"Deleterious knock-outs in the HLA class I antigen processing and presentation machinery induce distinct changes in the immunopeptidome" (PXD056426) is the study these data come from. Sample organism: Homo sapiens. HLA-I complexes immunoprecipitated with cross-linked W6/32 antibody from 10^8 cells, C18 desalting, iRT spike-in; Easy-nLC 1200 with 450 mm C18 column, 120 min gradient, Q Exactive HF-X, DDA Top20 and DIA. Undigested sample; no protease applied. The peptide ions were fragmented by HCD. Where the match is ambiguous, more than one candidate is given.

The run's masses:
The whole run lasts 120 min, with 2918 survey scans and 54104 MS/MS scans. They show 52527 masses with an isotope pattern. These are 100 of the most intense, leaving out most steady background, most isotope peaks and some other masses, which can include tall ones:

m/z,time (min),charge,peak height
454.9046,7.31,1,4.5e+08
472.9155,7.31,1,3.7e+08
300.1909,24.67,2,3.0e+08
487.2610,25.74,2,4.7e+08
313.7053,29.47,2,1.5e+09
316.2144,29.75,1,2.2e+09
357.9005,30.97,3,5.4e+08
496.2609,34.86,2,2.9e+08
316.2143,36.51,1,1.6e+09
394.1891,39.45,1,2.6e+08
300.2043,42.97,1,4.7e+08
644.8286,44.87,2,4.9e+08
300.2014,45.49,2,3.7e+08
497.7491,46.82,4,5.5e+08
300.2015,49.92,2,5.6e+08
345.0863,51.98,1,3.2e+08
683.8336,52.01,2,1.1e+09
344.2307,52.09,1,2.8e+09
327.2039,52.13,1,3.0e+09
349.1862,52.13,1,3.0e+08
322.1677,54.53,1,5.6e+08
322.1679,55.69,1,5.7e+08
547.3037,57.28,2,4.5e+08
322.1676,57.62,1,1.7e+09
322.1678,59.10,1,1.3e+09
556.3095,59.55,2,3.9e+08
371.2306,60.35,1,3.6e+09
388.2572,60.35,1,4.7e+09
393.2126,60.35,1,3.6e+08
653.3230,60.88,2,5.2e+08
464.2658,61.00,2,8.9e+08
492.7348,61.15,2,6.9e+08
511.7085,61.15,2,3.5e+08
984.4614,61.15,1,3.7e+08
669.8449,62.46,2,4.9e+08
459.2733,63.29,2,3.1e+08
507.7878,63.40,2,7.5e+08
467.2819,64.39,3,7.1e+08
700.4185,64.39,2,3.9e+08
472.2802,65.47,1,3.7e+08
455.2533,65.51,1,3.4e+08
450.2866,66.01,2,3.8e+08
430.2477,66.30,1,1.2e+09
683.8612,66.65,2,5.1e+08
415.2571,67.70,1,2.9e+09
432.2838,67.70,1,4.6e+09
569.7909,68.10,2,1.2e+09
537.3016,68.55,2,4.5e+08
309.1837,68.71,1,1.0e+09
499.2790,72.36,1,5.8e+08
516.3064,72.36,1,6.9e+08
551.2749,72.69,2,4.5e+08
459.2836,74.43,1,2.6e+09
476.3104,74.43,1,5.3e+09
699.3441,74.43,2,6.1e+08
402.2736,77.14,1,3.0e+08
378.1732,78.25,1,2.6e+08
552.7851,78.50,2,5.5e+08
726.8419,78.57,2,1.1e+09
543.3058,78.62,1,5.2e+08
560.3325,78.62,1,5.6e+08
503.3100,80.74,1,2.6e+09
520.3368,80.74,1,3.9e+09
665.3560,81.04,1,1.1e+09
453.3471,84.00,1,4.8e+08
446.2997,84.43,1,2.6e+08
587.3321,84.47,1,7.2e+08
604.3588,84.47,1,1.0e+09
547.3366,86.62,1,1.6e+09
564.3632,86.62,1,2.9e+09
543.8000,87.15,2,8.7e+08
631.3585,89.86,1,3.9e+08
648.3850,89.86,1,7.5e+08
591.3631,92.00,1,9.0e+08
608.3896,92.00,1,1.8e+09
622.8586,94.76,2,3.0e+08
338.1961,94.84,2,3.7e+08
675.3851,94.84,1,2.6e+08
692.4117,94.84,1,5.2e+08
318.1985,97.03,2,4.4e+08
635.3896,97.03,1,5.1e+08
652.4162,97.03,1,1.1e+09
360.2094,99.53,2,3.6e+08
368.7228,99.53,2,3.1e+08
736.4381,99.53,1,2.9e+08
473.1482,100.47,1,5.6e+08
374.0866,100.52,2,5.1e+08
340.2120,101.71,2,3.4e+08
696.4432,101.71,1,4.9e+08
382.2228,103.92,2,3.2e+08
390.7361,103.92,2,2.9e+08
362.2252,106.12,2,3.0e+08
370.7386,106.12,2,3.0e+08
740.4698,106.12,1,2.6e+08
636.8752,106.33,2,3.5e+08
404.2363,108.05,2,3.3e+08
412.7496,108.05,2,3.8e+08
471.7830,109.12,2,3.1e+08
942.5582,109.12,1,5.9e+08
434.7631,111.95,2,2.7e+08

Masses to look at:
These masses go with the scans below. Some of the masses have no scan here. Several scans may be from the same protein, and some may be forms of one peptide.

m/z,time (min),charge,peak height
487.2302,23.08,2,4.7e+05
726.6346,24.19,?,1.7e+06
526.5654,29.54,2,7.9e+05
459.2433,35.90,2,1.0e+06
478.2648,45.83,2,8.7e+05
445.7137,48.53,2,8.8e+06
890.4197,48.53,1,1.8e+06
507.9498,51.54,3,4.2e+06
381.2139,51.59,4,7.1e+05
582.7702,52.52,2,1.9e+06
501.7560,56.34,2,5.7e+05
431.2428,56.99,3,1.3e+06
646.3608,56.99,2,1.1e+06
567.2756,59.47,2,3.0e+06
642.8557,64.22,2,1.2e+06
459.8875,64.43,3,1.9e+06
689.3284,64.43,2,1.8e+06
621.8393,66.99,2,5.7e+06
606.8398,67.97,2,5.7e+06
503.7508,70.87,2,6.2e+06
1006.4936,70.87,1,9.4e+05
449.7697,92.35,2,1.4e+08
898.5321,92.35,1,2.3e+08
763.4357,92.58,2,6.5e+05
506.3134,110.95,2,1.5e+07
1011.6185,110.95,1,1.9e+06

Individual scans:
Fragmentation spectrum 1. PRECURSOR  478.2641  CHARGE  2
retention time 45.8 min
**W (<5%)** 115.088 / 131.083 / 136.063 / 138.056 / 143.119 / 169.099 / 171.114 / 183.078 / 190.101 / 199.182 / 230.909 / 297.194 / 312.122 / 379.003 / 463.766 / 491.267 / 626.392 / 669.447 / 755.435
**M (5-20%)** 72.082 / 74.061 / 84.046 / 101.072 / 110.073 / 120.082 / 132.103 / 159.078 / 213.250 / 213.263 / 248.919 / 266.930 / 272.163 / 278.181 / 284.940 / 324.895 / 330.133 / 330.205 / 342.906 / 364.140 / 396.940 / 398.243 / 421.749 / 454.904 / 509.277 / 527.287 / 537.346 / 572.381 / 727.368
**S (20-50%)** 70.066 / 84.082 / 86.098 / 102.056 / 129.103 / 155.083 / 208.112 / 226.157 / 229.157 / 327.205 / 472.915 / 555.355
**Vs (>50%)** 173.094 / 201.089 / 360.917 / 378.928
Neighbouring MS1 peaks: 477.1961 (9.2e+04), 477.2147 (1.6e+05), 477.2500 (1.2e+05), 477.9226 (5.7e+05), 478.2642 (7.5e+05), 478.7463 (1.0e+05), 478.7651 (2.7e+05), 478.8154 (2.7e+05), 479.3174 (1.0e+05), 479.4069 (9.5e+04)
Fragment ions:
173.09: a2
201.09: b2
70.07: imm P
86.10: imm L/I
229.16: y2
327.21: int PKT
102.06: imm E
84.08: imm K-NH3
555.36: y5
330.13: b3
398.24: int APKT
330.21: y3
132.10: y1
278.18: y5 2+
537.35: y5-H2O
84.05: imm E-H2O
727.37: b7
74.06: imm T
297.19: int APK
626.39: y6
312.12: b3-H2O
183.08: b2-H2O
755.44: y7
Matches:
  AEEAPKTPL (0.99)

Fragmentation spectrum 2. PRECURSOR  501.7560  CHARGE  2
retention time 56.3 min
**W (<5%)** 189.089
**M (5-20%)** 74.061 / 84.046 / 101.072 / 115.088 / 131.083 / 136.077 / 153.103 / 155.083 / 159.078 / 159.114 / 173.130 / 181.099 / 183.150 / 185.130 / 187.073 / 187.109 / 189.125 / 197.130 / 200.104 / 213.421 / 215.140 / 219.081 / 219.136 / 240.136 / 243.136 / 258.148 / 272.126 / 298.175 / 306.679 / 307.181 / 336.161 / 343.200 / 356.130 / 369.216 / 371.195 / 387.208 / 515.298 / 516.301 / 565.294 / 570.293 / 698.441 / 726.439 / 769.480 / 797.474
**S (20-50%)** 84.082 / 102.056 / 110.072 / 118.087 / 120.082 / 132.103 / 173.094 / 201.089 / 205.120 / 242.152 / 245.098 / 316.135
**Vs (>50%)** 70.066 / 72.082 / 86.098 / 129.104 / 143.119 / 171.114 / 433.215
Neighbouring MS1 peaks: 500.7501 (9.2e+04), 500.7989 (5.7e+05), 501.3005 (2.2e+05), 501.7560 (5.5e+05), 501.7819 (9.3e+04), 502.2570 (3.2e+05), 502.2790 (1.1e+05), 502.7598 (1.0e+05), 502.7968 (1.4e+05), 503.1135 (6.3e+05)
Fragment ions:
86.10: imm L/I
143.12: a2
433.22: y4
70.07: imm P
72.08: imm V
171.11: b2
245.10: int PM(ox)
118.09: y1
201.09: int AE
242.15: b3
102.06: imm E
173.09: int AE-CO
316.14: int PM(ox)A
189.13: y2
369.22: y4-CH4SO
84.05: imm E-H2O
272.13: int AEA
101.07: imm Q
570.29: b6
219.08: int M(ox)A
336.16: y3
371.20: b4
200.10: int AQ
153.10: b2-H2O
185.13: int LA
343.20: a4
Matches:
  GLAEAQPM(ox)AV (0.99)

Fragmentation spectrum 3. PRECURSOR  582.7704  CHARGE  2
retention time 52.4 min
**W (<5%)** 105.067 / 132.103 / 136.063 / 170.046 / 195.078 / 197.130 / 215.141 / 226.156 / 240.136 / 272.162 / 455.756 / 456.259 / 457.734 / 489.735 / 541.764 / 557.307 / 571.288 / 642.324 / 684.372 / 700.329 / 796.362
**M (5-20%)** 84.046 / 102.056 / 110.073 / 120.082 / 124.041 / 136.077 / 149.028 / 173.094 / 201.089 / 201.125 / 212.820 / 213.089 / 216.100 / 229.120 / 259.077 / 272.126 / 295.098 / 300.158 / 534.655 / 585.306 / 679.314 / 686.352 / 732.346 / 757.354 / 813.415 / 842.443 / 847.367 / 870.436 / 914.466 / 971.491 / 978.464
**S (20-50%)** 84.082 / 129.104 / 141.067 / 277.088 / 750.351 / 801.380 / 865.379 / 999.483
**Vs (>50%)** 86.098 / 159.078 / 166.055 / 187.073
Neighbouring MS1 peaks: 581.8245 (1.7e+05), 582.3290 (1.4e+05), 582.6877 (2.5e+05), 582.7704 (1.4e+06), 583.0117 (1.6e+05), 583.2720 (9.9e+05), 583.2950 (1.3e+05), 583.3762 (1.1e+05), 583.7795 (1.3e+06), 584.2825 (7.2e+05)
Fragment ions:
166.06: y1
86.10: imm L/I
187.07: b2
159.08: a2
865.38: y7
750.35: y6
999.48: b9
277.09: y2-H2O
801.38: y7-CH4SO
102.06: imm E
978.46: y8
686.35: y6-CH4SO
757.35: b7
229.12: int LD
914.47: y8-CH4SO
870.44: b8
847.37: y7-H2O
84.05: imm E-H2O
295.10: y2
679.31: y5
971.49: a9
842.44: a8
201.13: int LD-CO
732.35: y6-H2O
300.16: b3
456.26: int LDAR
489.74: y8 2+
272.16: a3
457.73: y8-CH4SO 2+
642.32: b6
Matches:
  GELDARDLEM(ox) (0.99)

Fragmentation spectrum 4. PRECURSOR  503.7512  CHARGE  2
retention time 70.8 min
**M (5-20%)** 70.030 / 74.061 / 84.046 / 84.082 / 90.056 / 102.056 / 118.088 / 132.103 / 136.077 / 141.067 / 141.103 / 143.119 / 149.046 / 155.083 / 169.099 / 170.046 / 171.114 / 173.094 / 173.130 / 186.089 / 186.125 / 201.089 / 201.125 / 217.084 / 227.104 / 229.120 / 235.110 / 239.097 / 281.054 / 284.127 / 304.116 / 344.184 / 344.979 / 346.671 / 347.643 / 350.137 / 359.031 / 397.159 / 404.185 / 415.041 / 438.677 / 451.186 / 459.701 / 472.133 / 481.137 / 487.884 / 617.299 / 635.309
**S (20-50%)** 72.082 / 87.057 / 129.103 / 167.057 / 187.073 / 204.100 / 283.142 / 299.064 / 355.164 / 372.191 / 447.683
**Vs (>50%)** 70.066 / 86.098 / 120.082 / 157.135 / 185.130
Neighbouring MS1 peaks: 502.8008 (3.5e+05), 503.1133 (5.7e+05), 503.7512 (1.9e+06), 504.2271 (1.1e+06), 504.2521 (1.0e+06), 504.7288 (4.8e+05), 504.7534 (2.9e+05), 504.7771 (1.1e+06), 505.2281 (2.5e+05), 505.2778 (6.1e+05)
Fragment ions:
157.14: a2
86.10: imm L/I
70.07: imm P
120.08: imm F
185.13: b2
87.06: imm N
204.10: y2
187.07: y2-NH3
372.19: y4
283.14: int PAN
355.16: y4-NH3
169.10: int PA
90.06: y1
451.19: int FSDT
635.31: b6
304.12: int SDT
217.08: int DT
235.11: int FS
186.09: y2-H2O
617.30: b6-H2O
141.10: int PA-CO
350.14: int FSD
74.06: imm T
Matches:
  ALFSDTPANA (0.90)

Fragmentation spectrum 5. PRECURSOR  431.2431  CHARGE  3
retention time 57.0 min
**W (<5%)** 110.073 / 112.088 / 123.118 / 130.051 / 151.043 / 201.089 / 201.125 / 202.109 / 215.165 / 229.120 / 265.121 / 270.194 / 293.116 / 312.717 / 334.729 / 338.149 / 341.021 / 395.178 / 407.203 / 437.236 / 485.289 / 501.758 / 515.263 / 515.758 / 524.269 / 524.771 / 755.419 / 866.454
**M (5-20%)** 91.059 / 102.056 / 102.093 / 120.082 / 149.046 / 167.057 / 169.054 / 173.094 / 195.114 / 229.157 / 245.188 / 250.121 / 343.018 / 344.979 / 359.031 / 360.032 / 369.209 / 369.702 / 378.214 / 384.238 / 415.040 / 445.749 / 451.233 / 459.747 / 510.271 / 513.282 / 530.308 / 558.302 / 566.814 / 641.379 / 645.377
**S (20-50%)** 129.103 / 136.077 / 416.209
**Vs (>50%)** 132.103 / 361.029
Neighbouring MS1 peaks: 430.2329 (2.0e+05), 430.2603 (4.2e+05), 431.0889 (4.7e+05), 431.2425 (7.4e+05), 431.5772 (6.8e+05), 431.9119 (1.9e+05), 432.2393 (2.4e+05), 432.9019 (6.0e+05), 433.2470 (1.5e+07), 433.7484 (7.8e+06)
Fragment ions:
132.10: y1
136.08: imm Y
513.28: b4
102.06: imm E
641.38: b5
245.19: y2
459.75: b7 2+
378.21: b6 2+
384.24: b3
369.21: b6-H2O 2+
369.70: b6-NH3 2+
451.23: b7-NH3 2+
524.77: b8 2+ 13C
755.42: b6
485.29: a4
270.19: b2
524.27: b8 2+
515.76: b8-NH3 2+
112.09: imm R-NH3
515.26: b8-H2O 2+
Matches:
  RLNEKNYELL (0.99)

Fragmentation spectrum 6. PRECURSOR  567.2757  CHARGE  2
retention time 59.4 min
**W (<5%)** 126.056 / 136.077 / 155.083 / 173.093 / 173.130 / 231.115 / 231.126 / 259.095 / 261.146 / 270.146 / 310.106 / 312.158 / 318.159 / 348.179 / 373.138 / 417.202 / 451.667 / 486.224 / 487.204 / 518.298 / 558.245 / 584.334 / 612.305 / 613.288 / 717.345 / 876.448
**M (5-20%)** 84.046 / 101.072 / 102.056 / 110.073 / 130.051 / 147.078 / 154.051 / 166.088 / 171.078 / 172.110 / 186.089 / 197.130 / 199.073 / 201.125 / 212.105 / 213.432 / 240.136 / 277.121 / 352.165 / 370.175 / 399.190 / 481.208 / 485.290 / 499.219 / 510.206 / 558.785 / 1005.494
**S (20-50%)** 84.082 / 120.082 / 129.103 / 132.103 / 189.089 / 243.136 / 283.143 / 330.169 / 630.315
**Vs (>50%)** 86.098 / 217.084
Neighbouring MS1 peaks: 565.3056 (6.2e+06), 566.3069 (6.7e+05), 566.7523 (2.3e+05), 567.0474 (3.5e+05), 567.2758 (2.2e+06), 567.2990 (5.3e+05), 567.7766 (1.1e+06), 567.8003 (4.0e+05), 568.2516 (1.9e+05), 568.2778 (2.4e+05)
Fragment ions:
217.08: b2
86.10: imm L/I
189.09: a2
132.10: y1
283.14: int PGQ
630.32: y6
330.17: b3
243.14: y2-H2O
84.05: imm E-H2O
102.06: imm E
370.18: int SPGQ
101.07: imm Q
499.22: int PGQSE
199.07: b2-H2O
201.13: int LS
186.09: int GQ
399.19: b4-H2O
173.13: int LS-CO
312.16: b3-H2O
717.35: y7
486.22: b5-H2O
155.08: int PG
417.20: b4
612.31: y6-H2O
348.18: y3
613.29: y6-NH3
261.15: y2
Matches:
  SELSSPGQSEL (0.99)

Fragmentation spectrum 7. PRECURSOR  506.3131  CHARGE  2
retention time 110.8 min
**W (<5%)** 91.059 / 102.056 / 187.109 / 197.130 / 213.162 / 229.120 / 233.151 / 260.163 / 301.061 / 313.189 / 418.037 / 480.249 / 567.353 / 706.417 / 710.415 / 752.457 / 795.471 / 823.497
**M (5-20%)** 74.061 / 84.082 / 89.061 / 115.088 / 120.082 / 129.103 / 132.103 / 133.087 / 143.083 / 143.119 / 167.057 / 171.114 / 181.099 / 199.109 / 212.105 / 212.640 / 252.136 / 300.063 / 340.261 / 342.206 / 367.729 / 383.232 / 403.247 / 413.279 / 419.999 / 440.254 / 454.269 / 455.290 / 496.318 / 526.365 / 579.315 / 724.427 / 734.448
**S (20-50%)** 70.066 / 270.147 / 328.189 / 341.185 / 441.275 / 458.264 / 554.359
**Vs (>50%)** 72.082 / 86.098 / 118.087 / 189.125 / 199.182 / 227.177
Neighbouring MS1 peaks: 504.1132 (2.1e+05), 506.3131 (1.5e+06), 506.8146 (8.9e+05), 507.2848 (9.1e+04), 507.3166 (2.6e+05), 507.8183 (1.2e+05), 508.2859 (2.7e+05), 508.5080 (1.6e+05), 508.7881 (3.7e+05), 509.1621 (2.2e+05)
Fragment ions:
118.09: y1
72.08: imm V
199.18: a2
86.10: imm L/I
189.13: y2
227.18: b2
341.19: int PTAA
458.26: y5
554.36: b5
70.07: imm P
441.28: int LLDV
270.15: int PTA
328.19: int LDV
252.14: int PTA-H2O
143.08: int AA
455.29: b4
181.10: int PT-H2O
199.11: int PT
342.21: int LLD
526.37: a5
171.11: y2-H2O
734.45: b7-H2O
115.09: int AA-CO
440.25: y5-H2O
340.26: b3
74.06: imm T
260.16: y3
823.50: b8
197.13: int VP
229.12: int LD
752.46: b7
Matches:
  LLLDVPTAAV (0.99)

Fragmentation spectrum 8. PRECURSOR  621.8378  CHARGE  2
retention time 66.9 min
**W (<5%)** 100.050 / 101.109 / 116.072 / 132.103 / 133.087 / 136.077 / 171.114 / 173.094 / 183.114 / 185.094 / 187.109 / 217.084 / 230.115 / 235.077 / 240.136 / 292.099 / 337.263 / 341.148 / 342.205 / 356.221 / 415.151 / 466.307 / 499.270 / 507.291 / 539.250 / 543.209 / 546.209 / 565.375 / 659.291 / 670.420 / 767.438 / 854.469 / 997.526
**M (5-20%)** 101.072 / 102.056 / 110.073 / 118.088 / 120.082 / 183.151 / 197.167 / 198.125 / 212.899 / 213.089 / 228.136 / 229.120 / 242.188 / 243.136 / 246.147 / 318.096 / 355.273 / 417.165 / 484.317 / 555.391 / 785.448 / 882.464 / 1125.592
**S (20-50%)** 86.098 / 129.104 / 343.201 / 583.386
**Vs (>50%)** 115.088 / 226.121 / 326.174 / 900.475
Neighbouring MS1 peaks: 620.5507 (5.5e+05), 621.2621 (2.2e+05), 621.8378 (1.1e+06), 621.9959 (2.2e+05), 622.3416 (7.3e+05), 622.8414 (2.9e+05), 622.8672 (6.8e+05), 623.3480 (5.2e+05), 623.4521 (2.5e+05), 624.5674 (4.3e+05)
Fragment ions:
900.48: b8
226.12: int PQ
326.17: y3-NH3
343.20: y3
583.39: b5
86.10: imm L/I
101.07: imm Q
118.09: y1
229.12: y2-NH3
484.32: b4
785.45: b7
355.27: b3
228.14: y2-H2O
882.46: b8-H2O
318.10: int SDD
243.14: int LE
555.39: a5
246.15: y2
1125.59: b10
102.06: imm E
417.17: int VSDD
242.19: b2
213.09: int DP
198.13: int PQ-CO
670.42: b6
341.15: int DPQ
356.22: int LLE
997.53: b9
185.09: int DP-CO
565.38: b5-H2O
342.21: int LEV
415.15: int SDDP
337.26: b3-H2O
466.31: b4-H2O
101.11: a1
499.27: b9 2+
187.11: int VS
767.44: b7-H2O
Matches:
  KLLEVSDDPQV (0.99)

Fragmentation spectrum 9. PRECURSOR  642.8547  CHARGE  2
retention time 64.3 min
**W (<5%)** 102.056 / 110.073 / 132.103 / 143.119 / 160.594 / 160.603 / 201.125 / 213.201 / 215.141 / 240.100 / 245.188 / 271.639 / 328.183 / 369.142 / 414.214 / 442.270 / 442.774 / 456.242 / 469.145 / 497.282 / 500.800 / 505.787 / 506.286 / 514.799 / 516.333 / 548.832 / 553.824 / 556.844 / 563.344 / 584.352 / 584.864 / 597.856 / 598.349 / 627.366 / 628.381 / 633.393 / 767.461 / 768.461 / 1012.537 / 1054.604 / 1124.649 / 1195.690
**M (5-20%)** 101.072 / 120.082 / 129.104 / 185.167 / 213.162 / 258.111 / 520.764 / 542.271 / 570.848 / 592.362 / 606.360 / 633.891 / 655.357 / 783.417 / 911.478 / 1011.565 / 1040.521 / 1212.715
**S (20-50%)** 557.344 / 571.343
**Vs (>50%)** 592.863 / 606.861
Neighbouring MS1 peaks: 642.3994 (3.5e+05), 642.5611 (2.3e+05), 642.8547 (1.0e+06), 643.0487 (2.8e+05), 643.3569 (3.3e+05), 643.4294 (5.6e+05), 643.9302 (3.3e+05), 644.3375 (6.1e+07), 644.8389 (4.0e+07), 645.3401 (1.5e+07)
Fragment ions:
1040.52: b8
783.42: b6
655.36: b5
542.27: b4
101.07: imm Q
520.76: b8 2+
911.48: b7
245.19: y2
132.10: y1
102.06: imm E
456.24: b7 2+
1012.54: a8
328.18: b5 2+
414.21: b3
627.37: a5
Matches:
  REQQLQQELL (0.90)

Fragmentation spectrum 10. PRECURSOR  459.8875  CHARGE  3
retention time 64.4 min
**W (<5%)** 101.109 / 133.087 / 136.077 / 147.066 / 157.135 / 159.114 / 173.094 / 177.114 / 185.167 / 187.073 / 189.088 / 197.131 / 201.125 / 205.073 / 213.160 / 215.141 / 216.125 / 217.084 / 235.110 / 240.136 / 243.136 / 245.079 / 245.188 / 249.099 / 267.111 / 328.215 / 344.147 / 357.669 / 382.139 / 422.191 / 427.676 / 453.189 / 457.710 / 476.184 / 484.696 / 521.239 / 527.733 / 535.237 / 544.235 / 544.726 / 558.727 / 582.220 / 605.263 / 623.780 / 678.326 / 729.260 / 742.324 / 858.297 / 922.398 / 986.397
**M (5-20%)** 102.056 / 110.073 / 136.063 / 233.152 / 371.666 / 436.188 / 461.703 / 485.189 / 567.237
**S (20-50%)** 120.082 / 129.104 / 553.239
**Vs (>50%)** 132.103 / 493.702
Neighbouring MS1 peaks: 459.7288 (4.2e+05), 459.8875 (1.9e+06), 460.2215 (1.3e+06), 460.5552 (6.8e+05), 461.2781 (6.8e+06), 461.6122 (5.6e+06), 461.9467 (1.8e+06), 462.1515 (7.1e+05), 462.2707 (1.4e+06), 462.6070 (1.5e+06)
Fragment ions:
493.70: b8 2+
132.10: y1
120.08: imm F
567.24: b9 2+
485.19: b8-NH3 2+
436.19: b7 2+
371.67: b6 2+
110.07: imm H
102.06: imm E
986.40: b8
484.70: b8-H2O 2+
742.32: b6
217.08: int ED-CO
240.14: b2-H2O
382.14: int HED
605.26: b5
245.19: y2
245.08: int ED
249.10: int EH-H2O
558.73: b9-NH3 2+
427.68: b7-NH3 2+
678.33: b6-CH4SO
267.11: int EH
623.78: b10 2+
922.40: b8-CH4SO
101.11: a1
Matches:
  KEM(ox)AEHEDFLL (0.99)

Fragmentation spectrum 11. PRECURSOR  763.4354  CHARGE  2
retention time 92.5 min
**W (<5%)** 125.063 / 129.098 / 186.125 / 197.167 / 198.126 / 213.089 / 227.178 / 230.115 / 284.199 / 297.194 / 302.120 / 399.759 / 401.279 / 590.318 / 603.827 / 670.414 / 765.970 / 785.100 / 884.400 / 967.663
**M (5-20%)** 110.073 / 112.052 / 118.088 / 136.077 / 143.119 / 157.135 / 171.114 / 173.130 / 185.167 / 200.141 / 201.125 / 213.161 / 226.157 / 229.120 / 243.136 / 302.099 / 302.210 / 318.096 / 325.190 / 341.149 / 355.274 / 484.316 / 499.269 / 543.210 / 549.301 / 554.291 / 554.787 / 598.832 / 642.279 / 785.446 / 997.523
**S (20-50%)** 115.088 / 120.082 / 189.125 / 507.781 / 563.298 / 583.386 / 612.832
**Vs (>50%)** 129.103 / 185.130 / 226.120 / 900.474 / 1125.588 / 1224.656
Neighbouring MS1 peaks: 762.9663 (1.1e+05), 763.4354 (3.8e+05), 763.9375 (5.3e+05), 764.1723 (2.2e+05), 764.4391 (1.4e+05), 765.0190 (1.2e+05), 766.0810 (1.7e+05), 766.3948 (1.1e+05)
Compared with scan 8, this peptide measures about 283.20 Da heavier. Recurring here: scan 8's b5, b6, b7, b8, b9, b9 2+, b10 and y1.
Fragment ions:
1125.59: b10
900.47: b8
226.12: int PQ
1224.66: b11
185.13: int LA
563.30: b10 2+
189.13: y2
583.39: b5
612.83: b11 2+
499.27: b9 2+
157.14: int LA-CO
213.16: int VL
302.21: y3
118.09: y1
325.19: int PQV
484.32: b4
997.52: b9
355.27: b3
785.45: b7
201.13: int EV-CO
554.79: b10-NH3 2+
554.29: b10-H2O 2+
185.17: int VL-CO
318.10: int SDD
243.14: int LE
171.11: y2-H2O
341.15: int DPQ
229.12: int EV
670.41: b6
603.83: b11-H2O 2+
227.18: int LL
198.13: int PQ-CO
284.20: y3-H2O
213.09: int DP
401.28: y4
Matches:
  KLLEVSDDPQVLAV (0.99)

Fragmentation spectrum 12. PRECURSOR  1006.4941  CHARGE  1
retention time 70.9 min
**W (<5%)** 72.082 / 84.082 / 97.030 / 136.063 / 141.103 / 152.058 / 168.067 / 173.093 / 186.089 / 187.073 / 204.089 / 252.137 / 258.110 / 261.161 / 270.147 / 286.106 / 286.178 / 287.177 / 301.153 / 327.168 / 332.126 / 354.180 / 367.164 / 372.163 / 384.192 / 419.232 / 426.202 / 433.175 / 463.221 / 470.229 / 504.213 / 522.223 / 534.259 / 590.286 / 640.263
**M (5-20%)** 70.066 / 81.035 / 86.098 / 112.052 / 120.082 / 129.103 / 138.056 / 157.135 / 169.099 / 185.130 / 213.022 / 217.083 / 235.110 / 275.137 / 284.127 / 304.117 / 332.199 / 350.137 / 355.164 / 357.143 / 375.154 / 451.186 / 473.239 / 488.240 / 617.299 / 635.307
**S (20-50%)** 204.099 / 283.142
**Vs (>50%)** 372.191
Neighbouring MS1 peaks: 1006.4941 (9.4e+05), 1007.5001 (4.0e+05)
Same neutral mass as scan 4, in a different charge state and at about the same time. Shared peaks include scan 4's b2, b6, y2 and y4.
Fragment ions:
372.19: y4
204.10: y2
283.14: int PAN
120.08: imm F
169.10: int PA
185.13: b2
304.12: int SDT
635.31: b6
70.07: imm P
451.19: int FSDT
473.24: y5
350.14: int FSD
332.20: b3
275.14: y3
617.30: b6-H2O
86.10: imm L/I
217.08: int DT
157.14: a2
235.11: int FS
384.19: int TPAN
419.23: b4
141.10: int PA-CO
354.18: y4-H2O
534.26: b5
332.13: int FSD-H2O
261.16: int LF
186.09: y2-H2O
270.15: int TPA
286.11: int SDT-H2O
252.14: int TPA-H2O
463.22: int LFSD
Matches:
  ALFSDTPANA (0.99)

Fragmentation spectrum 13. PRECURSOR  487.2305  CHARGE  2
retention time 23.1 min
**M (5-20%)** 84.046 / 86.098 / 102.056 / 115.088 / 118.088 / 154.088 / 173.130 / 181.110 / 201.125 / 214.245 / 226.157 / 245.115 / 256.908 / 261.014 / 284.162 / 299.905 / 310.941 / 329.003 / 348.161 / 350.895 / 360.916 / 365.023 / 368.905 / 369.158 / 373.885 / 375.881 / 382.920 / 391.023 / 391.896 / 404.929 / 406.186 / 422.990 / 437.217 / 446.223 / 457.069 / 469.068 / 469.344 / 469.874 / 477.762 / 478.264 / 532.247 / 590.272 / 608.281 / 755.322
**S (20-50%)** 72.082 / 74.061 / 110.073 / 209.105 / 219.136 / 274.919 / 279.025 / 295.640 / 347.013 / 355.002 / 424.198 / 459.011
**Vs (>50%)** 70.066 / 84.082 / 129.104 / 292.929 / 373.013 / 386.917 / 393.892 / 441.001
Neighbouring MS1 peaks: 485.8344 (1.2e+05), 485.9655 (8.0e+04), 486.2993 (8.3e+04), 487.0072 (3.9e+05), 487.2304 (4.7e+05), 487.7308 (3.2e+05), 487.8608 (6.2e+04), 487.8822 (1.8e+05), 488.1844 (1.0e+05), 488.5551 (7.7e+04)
Fragment ions:
70.07: imm P
424.20: b4
110.07: imm H
209.11: b2
295.64: b6-H2O 2+
219.14: y2
72.08: imm V
74.06: imm T
590.27: b6-H2O
406.19: b4-H2O
118.09: y1
201.13: y2-H2O
348.16: y3-H2O
84.05: imm Q-NH3
181.11: a2
369.16: b7-H2O 2+
755.32: b7
532.25: y5-H2O
608.28: b6
Matches:
  HASQPSM(ox)TV (0.99)

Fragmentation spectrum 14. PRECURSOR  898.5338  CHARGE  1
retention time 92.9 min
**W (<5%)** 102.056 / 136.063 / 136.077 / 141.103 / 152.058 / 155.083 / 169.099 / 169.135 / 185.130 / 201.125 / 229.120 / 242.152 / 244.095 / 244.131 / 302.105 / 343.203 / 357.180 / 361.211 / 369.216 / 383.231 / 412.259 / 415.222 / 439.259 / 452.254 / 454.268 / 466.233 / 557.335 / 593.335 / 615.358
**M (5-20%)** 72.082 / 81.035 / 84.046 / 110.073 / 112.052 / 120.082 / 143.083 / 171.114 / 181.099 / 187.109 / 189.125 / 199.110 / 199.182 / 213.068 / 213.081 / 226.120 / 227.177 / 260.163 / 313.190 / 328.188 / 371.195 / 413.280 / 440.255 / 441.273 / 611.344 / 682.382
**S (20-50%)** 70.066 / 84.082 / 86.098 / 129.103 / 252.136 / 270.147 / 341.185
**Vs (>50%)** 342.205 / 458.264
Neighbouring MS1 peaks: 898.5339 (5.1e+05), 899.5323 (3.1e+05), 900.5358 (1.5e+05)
Relative to scan 7, this peptide measures about 113.09 Da lighter. Recurring here: scan 7's b2, y2, y3 and y5. Moved by the same mass: scan 7's b4 to 342.21 (b3 here), b5 to 441.27 (b4 here).
Fragment ions:
458.26: y5
342.21: b3
341.19: int PTAA
70.07: imm P
86.10: imm L/I
270.15: int PTA
252.14: int PTA-H2O
199.11: int PT
72.08: imm V
413.28: a4
227.18: b2
199.18: a2
440.26: y5-H2O
260.16: y3
181.10: int PT-H2O
171.11: y2-H2O
143.08: int AA
328.19: int LDV
441.27: b4
226.12: int TAA-H2O
189.13: y2
242.15: y3-H2O
361.21: y4
557.34: y6
369.22: int VPTA
229.12: int LD
201.13: int LD-CO
343.20: y4-H2O
244.13: int TAA
Matches:
  LLDVPTAAV (0.99)

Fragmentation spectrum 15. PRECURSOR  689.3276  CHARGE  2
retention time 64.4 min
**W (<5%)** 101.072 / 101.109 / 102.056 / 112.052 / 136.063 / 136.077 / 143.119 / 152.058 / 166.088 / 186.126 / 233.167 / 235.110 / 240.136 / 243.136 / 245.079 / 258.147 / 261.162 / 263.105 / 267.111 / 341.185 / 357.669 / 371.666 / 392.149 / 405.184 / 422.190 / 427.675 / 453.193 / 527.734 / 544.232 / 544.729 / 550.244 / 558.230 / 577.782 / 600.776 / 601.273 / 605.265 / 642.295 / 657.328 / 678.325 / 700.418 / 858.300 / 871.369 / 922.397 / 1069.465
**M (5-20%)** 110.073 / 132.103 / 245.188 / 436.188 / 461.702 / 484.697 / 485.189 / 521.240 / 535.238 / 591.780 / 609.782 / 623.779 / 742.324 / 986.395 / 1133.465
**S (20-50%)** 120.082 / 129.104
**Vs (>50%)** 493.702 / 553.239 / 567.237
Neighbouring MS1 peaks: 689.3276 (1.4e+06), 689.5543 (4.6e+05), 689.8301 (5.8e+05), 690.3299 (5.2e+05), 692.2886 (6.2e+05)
Same neutral mass as scan 10, in a different charge state and at about the same time. Recurring here: scan 10's b6 2+, b7 2+, b8, b8 2+, b9 2+, b10 2+, y1 and y2.
Fragment ions:
493.70: b8 2+
567.24: b9 2+
120.08: imm F
623.78: b10 2+
245.19: y2
485.19: b8-NH3 2+
436.19: b7 2+
986.40: b8
1133.47: b9
110.07: imm H
484.70: b8-H2O 2+
132.10: y1
742.32: b6
371.67: b6 2+
1069.47: b9-CH4SO
240.14: b2-H2O
261.16: int FL
233.17: int FL-CO
558.23: b9-H2O 2+
263.11: int DF
678.33: b6-CH4SO
102.06: imm E
922.40: b8-CH4SO
392.15: int EDF
605.27: b5
871.37: b7
657.33: p-CH4SO 2+
245.08: int ED
258.15: b2
267.11: int EH
235.11: int DF-CO
427.68: b7-NH3 2+
101.11: a1
341.19: b3-CH4SO
405.18: b3
Matches:
  KEM(ox)AEHEDFLL (0.99)

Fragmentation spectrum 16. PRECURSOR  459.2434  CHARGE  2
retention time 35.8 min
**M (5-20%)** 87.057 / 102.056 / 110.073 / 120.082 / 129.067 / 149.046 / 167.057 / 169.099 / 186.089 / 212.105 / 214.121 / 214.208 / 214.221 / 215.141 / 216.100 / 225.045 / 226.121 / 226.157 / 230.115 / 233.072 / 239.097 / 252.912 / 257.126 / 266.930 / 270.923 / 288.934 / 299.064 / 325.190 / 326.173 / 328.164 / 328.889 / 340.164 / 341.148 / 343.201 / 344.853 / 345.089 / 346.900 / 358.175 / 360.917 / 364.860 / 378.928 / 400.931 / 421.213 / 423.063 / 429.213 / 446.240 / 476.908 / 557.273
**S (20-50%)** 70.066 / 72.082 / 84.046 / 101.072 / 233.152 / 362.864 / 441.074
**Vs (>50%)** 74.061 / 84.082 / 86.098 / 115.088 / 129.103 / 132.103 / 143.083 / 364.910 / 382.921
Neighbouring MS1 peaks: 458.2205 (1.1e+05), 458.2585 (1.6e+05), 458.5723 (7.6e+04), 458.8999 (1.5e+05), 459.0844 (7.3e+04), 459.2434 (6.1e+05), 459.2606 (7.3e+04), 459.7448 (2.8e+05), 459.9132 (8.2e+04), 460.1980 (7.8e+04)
Fragment ions:
86.10: imm L/I
143.08: b2
132.10: y1
115.09: a2
74.06: imm T
233.15: y2
101.07: imm Q
84.05: imm Q-NH3
214.12: b3
215.14: y2-H2O
343.20: y3-H2O
257.13: int AAN
358.18: int TQQ
328.16: b4
87.06: imm N
429.21: b5
340.16: int TQQ-H2O
557.27: b6
Matches:
  AAANTQQTL (0.99)

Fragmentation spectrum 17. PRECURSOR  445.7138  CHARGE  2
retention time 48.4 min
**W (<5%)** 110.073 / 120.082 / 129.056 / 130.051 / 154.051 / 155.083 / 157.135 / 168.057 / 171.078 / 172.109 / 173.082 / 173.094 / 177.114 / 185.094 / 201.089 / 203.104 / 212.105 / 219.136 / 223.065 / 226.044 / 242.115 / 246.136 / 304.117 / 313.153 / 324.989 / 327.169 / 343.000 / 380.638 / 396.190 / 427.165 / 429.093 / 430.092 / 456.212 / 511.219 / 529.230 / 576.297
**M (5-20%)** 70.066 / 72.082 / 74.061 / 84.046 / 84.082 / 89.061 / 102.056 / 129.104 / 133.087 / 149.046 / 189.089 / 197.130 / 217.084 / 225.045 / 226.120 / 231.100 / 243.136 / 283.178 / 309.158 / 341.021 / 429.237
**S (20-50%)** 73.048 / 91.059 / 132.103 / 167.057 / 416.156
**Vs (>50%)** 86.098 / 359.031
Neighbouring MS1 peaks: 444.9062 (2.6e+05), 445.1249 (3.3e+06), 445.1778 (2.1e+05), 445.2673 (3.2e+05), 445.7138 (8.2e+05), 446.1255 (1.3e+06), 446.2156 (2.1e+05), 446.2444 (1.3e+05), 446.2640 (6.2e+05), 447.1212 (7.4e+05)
Fragment ions:
86.10: imm L/I
132.10: y1
102.06: imm E
217.08: b2
70.07: imm P
243.14: y2-H2O
189.09: a2
226.12: int PGA
84.05: imm E-H2O
74.06: imm T
313.15: int SPGA
304.12: b3
456.21: int PGATE
327.17: int PGAT
242.12: int SPG
511.22: b6-H2O
529.23: b6
Matches:
  SESPGATEL (0.99)

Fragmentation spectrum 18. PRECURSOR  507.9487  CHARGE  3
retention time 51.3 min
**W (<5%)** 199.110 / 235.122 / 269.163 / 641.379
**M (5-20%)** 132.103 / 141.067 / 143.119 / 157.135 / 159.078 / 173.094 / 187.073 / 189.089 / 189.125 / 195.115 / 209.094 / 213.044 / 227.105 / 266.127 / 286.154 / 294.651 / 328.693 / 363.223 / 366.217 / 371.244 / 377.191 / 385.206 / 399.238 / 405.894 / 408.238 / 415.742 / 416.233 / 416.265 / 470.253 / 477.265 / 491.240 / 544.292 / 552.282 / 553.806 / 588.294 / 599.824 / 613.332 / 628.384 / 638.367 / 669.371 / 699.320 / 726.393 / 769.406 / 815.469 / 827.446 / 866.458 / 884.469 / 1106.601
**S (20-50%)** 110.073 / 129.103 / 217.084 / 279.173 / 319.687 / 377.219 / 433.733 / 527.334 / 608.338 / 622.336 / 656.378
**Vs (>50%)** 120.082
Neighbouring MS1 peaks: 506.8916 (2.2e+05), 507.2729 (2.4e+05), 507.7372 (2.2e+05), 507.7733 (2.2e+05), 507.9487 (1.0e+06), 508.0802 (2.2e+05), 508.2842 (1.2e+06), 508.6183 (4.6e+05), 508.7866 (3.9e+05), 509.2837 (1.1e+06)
Fragment ions:
120.08: imm F
110.07: imm H
622.34: b11 2+
433.73: y8 2+
656.38: b5
319.69: b5-H2O 2+
279.17: y2
377.22: b6 2+
527.33: b4
769.41: y7
553.81: b10 2+
132.10: y1
588.29: int PPQGAH
328.69: b5 2+
399.24: b3
866.46: y8
628.38: a5
385.21: y7 2+
638.37: b5-H2O
416.23: y3
195.12: int PP
491.24: int PQGAH
227.11: int EP
613.33: b11-H2O 2+
266.13: int GAH
371.24: a3
209.09: int EP-H2O
286.15: b2
1106.60: b10
544.29: y5
199.11: int EP-CO
Matches:
  RELKEPPQGAHFL (0.99)

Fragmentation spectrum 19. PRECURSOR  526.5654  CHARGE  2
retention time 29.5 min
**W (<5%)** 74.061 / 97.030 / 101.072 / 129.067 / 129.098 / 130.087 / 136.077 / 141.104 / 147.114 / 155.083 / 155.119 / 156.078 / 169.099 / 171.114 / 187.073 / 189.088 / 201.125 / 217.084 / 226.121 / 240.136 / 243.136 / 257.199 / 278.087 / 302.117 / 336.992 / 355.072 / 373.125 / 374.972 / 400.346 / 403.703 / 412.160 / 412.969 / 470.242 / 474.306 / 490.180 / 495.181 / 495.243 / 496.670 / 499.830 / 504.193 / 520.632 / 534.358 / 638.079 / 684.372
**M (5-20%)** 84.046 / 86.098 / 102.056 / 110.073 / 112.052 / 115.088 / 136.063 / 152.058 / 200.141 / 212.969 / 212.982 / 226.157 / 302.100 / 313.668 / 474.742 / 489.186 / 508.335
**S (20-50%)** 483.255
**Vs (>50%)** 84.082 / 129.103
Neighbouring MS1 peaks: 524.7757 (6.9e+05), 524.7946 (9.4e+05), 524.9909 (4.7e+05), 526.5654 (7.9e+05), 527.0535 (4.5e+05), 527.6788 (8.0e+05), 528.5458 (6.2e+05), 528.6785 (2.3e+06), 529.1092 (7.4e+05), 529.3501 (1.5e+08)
Fragment ions: no ion series assigned
Matches: unidentified

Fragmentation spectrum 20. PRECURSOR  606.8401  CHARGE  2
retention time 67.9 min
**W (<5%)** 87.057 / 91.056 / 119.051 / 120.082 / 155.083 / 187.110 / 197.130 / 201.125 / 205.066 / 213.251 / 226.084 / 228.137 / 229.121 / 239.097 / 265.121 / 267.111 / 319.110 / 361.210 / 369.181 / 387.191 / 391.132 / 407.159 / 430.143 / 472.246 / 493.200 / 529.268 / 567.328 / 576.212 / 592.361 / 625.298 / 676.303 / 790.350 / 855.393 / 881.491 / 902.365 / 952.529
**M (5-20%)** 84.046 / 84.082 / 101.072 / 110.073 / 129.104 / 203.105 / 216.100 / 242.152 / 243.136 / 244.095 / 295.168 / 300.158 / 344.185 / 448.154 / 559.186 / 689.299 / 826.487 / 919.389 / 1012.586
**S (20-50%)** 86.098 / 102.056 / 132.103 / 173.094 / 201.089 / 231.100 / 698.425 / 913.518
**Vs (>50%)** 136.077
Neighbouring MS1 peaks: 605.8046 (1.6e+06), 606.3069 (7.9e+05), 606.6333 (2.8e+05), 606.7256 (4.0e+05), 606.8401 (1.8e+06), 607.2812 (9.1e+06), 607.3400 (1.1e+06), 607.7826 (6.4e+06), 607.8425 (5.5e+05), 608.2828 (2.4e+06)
Fragment ions:
201.09: b2
86.10: imm L/I
698.43: y6
132.10: y1
173.09: a2
913.52: y8
102.06: imm E
1012.59: y9
84.05: imm E-H2O
243.14: y2-H2O
101.07: imm Q
300.16: b3
826.49: y7
567.33: int PRLAE
952.53: b9
881.49: b8
369.18: b4-H2O
387.19: b4
Matches:
  AEVSQPRLAEL (0.99)
Probably co-isolated: TELQGM(ox)NEYL [z=2] - b2 231.10, y2 295.17, b3 344.19, b4 472.25, b5 529.27, b6 676.30, b7 790.35, b8 919.39

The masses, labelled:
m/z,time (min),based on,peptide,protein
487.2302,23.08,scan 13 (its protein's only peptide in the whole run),HASQPSM(ox)TV,SMAD3 (rests on one peptide)
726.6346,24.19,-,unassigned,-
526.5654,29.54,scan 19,unassigned,-
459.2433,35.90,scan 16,AAANTQQTL,SF3B3
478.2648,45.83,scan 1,AEEAPKTPL,ATP2C1
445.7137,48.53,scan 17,SESPGATEL,MIS18BP1
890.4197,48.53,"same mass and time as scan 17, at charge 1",SESPGATEL,MIS18BP1
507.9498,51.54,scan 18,RELKEPPQGAHFL,DHFR (or a close relative)
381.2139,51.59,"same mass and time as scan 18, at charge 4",RELKEPPQGAHFL,DHFR (or a close relative)
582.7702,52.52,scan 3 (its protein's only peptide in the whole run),GELDARDLEM(ox),CDCA5 (rests on one peptide)
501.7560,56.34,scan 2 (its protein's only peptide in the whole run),GLAEAQPM(ox)AV,PML (rests on one peptide)
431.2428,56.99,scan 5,RLNEKNYELL,ATP6V1H
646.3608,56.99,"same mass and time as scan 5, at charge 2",RLNEKNYELL,ATP6V1H
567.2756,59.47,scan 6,SELSSPGQSEL,ZXDC
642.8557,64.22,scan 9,REQQLQQELL,HDAC5 (or a close relative)
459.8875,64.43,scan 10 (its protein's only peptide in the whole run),KEM(ox)AEHEDFLL,RNF216 (rests on one peptide)
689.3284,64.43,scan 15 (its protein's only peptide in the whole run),KEM(ox)AEHEDFLL,RNF216 (rests on one peptide)
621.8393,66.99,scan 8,KLLEVSDDPQV,ATP6V1H
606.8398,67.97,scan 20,AEVSQPRLAEL,UBA1
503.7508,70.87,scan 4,ALFSDTPANA,ZXDC
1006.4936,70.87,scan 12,ALFSDTPANA,ZXDC
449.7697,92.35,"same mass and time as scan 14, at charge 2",LLDVPTAAV,IFI30
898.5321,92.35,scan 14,LLDVPTAAV,IFI30
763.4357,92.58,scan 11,KLLEVSDDPQVLAV,ATP6V1H
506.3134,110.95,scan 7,LLLDVPTAAV,IFI30
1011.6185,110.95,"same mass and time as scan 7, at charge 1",LLLDVPTAAV,IFI30

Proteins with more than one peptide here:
- Scans 4, 6 and 12: 2 peptides of Zinc finger protein ZXDC (ZXDC, Q2QGD7). These scans cover residues 496-506 and 513-522 of its 858 residues.
- Scans 5, 8 and 11: 3 peptides of V-type proton ATPase subunit H (ATP6V1H, Q9UI12). These scans cover residues 382-391 and 396-409 of its 483 residues.
- Scans 7 and 14: 2 peptides of Gamma-interferon-inducible lysosomal thiol reductase (IFI30, P13284). These scans cover residues 15-24 of its 250 residues.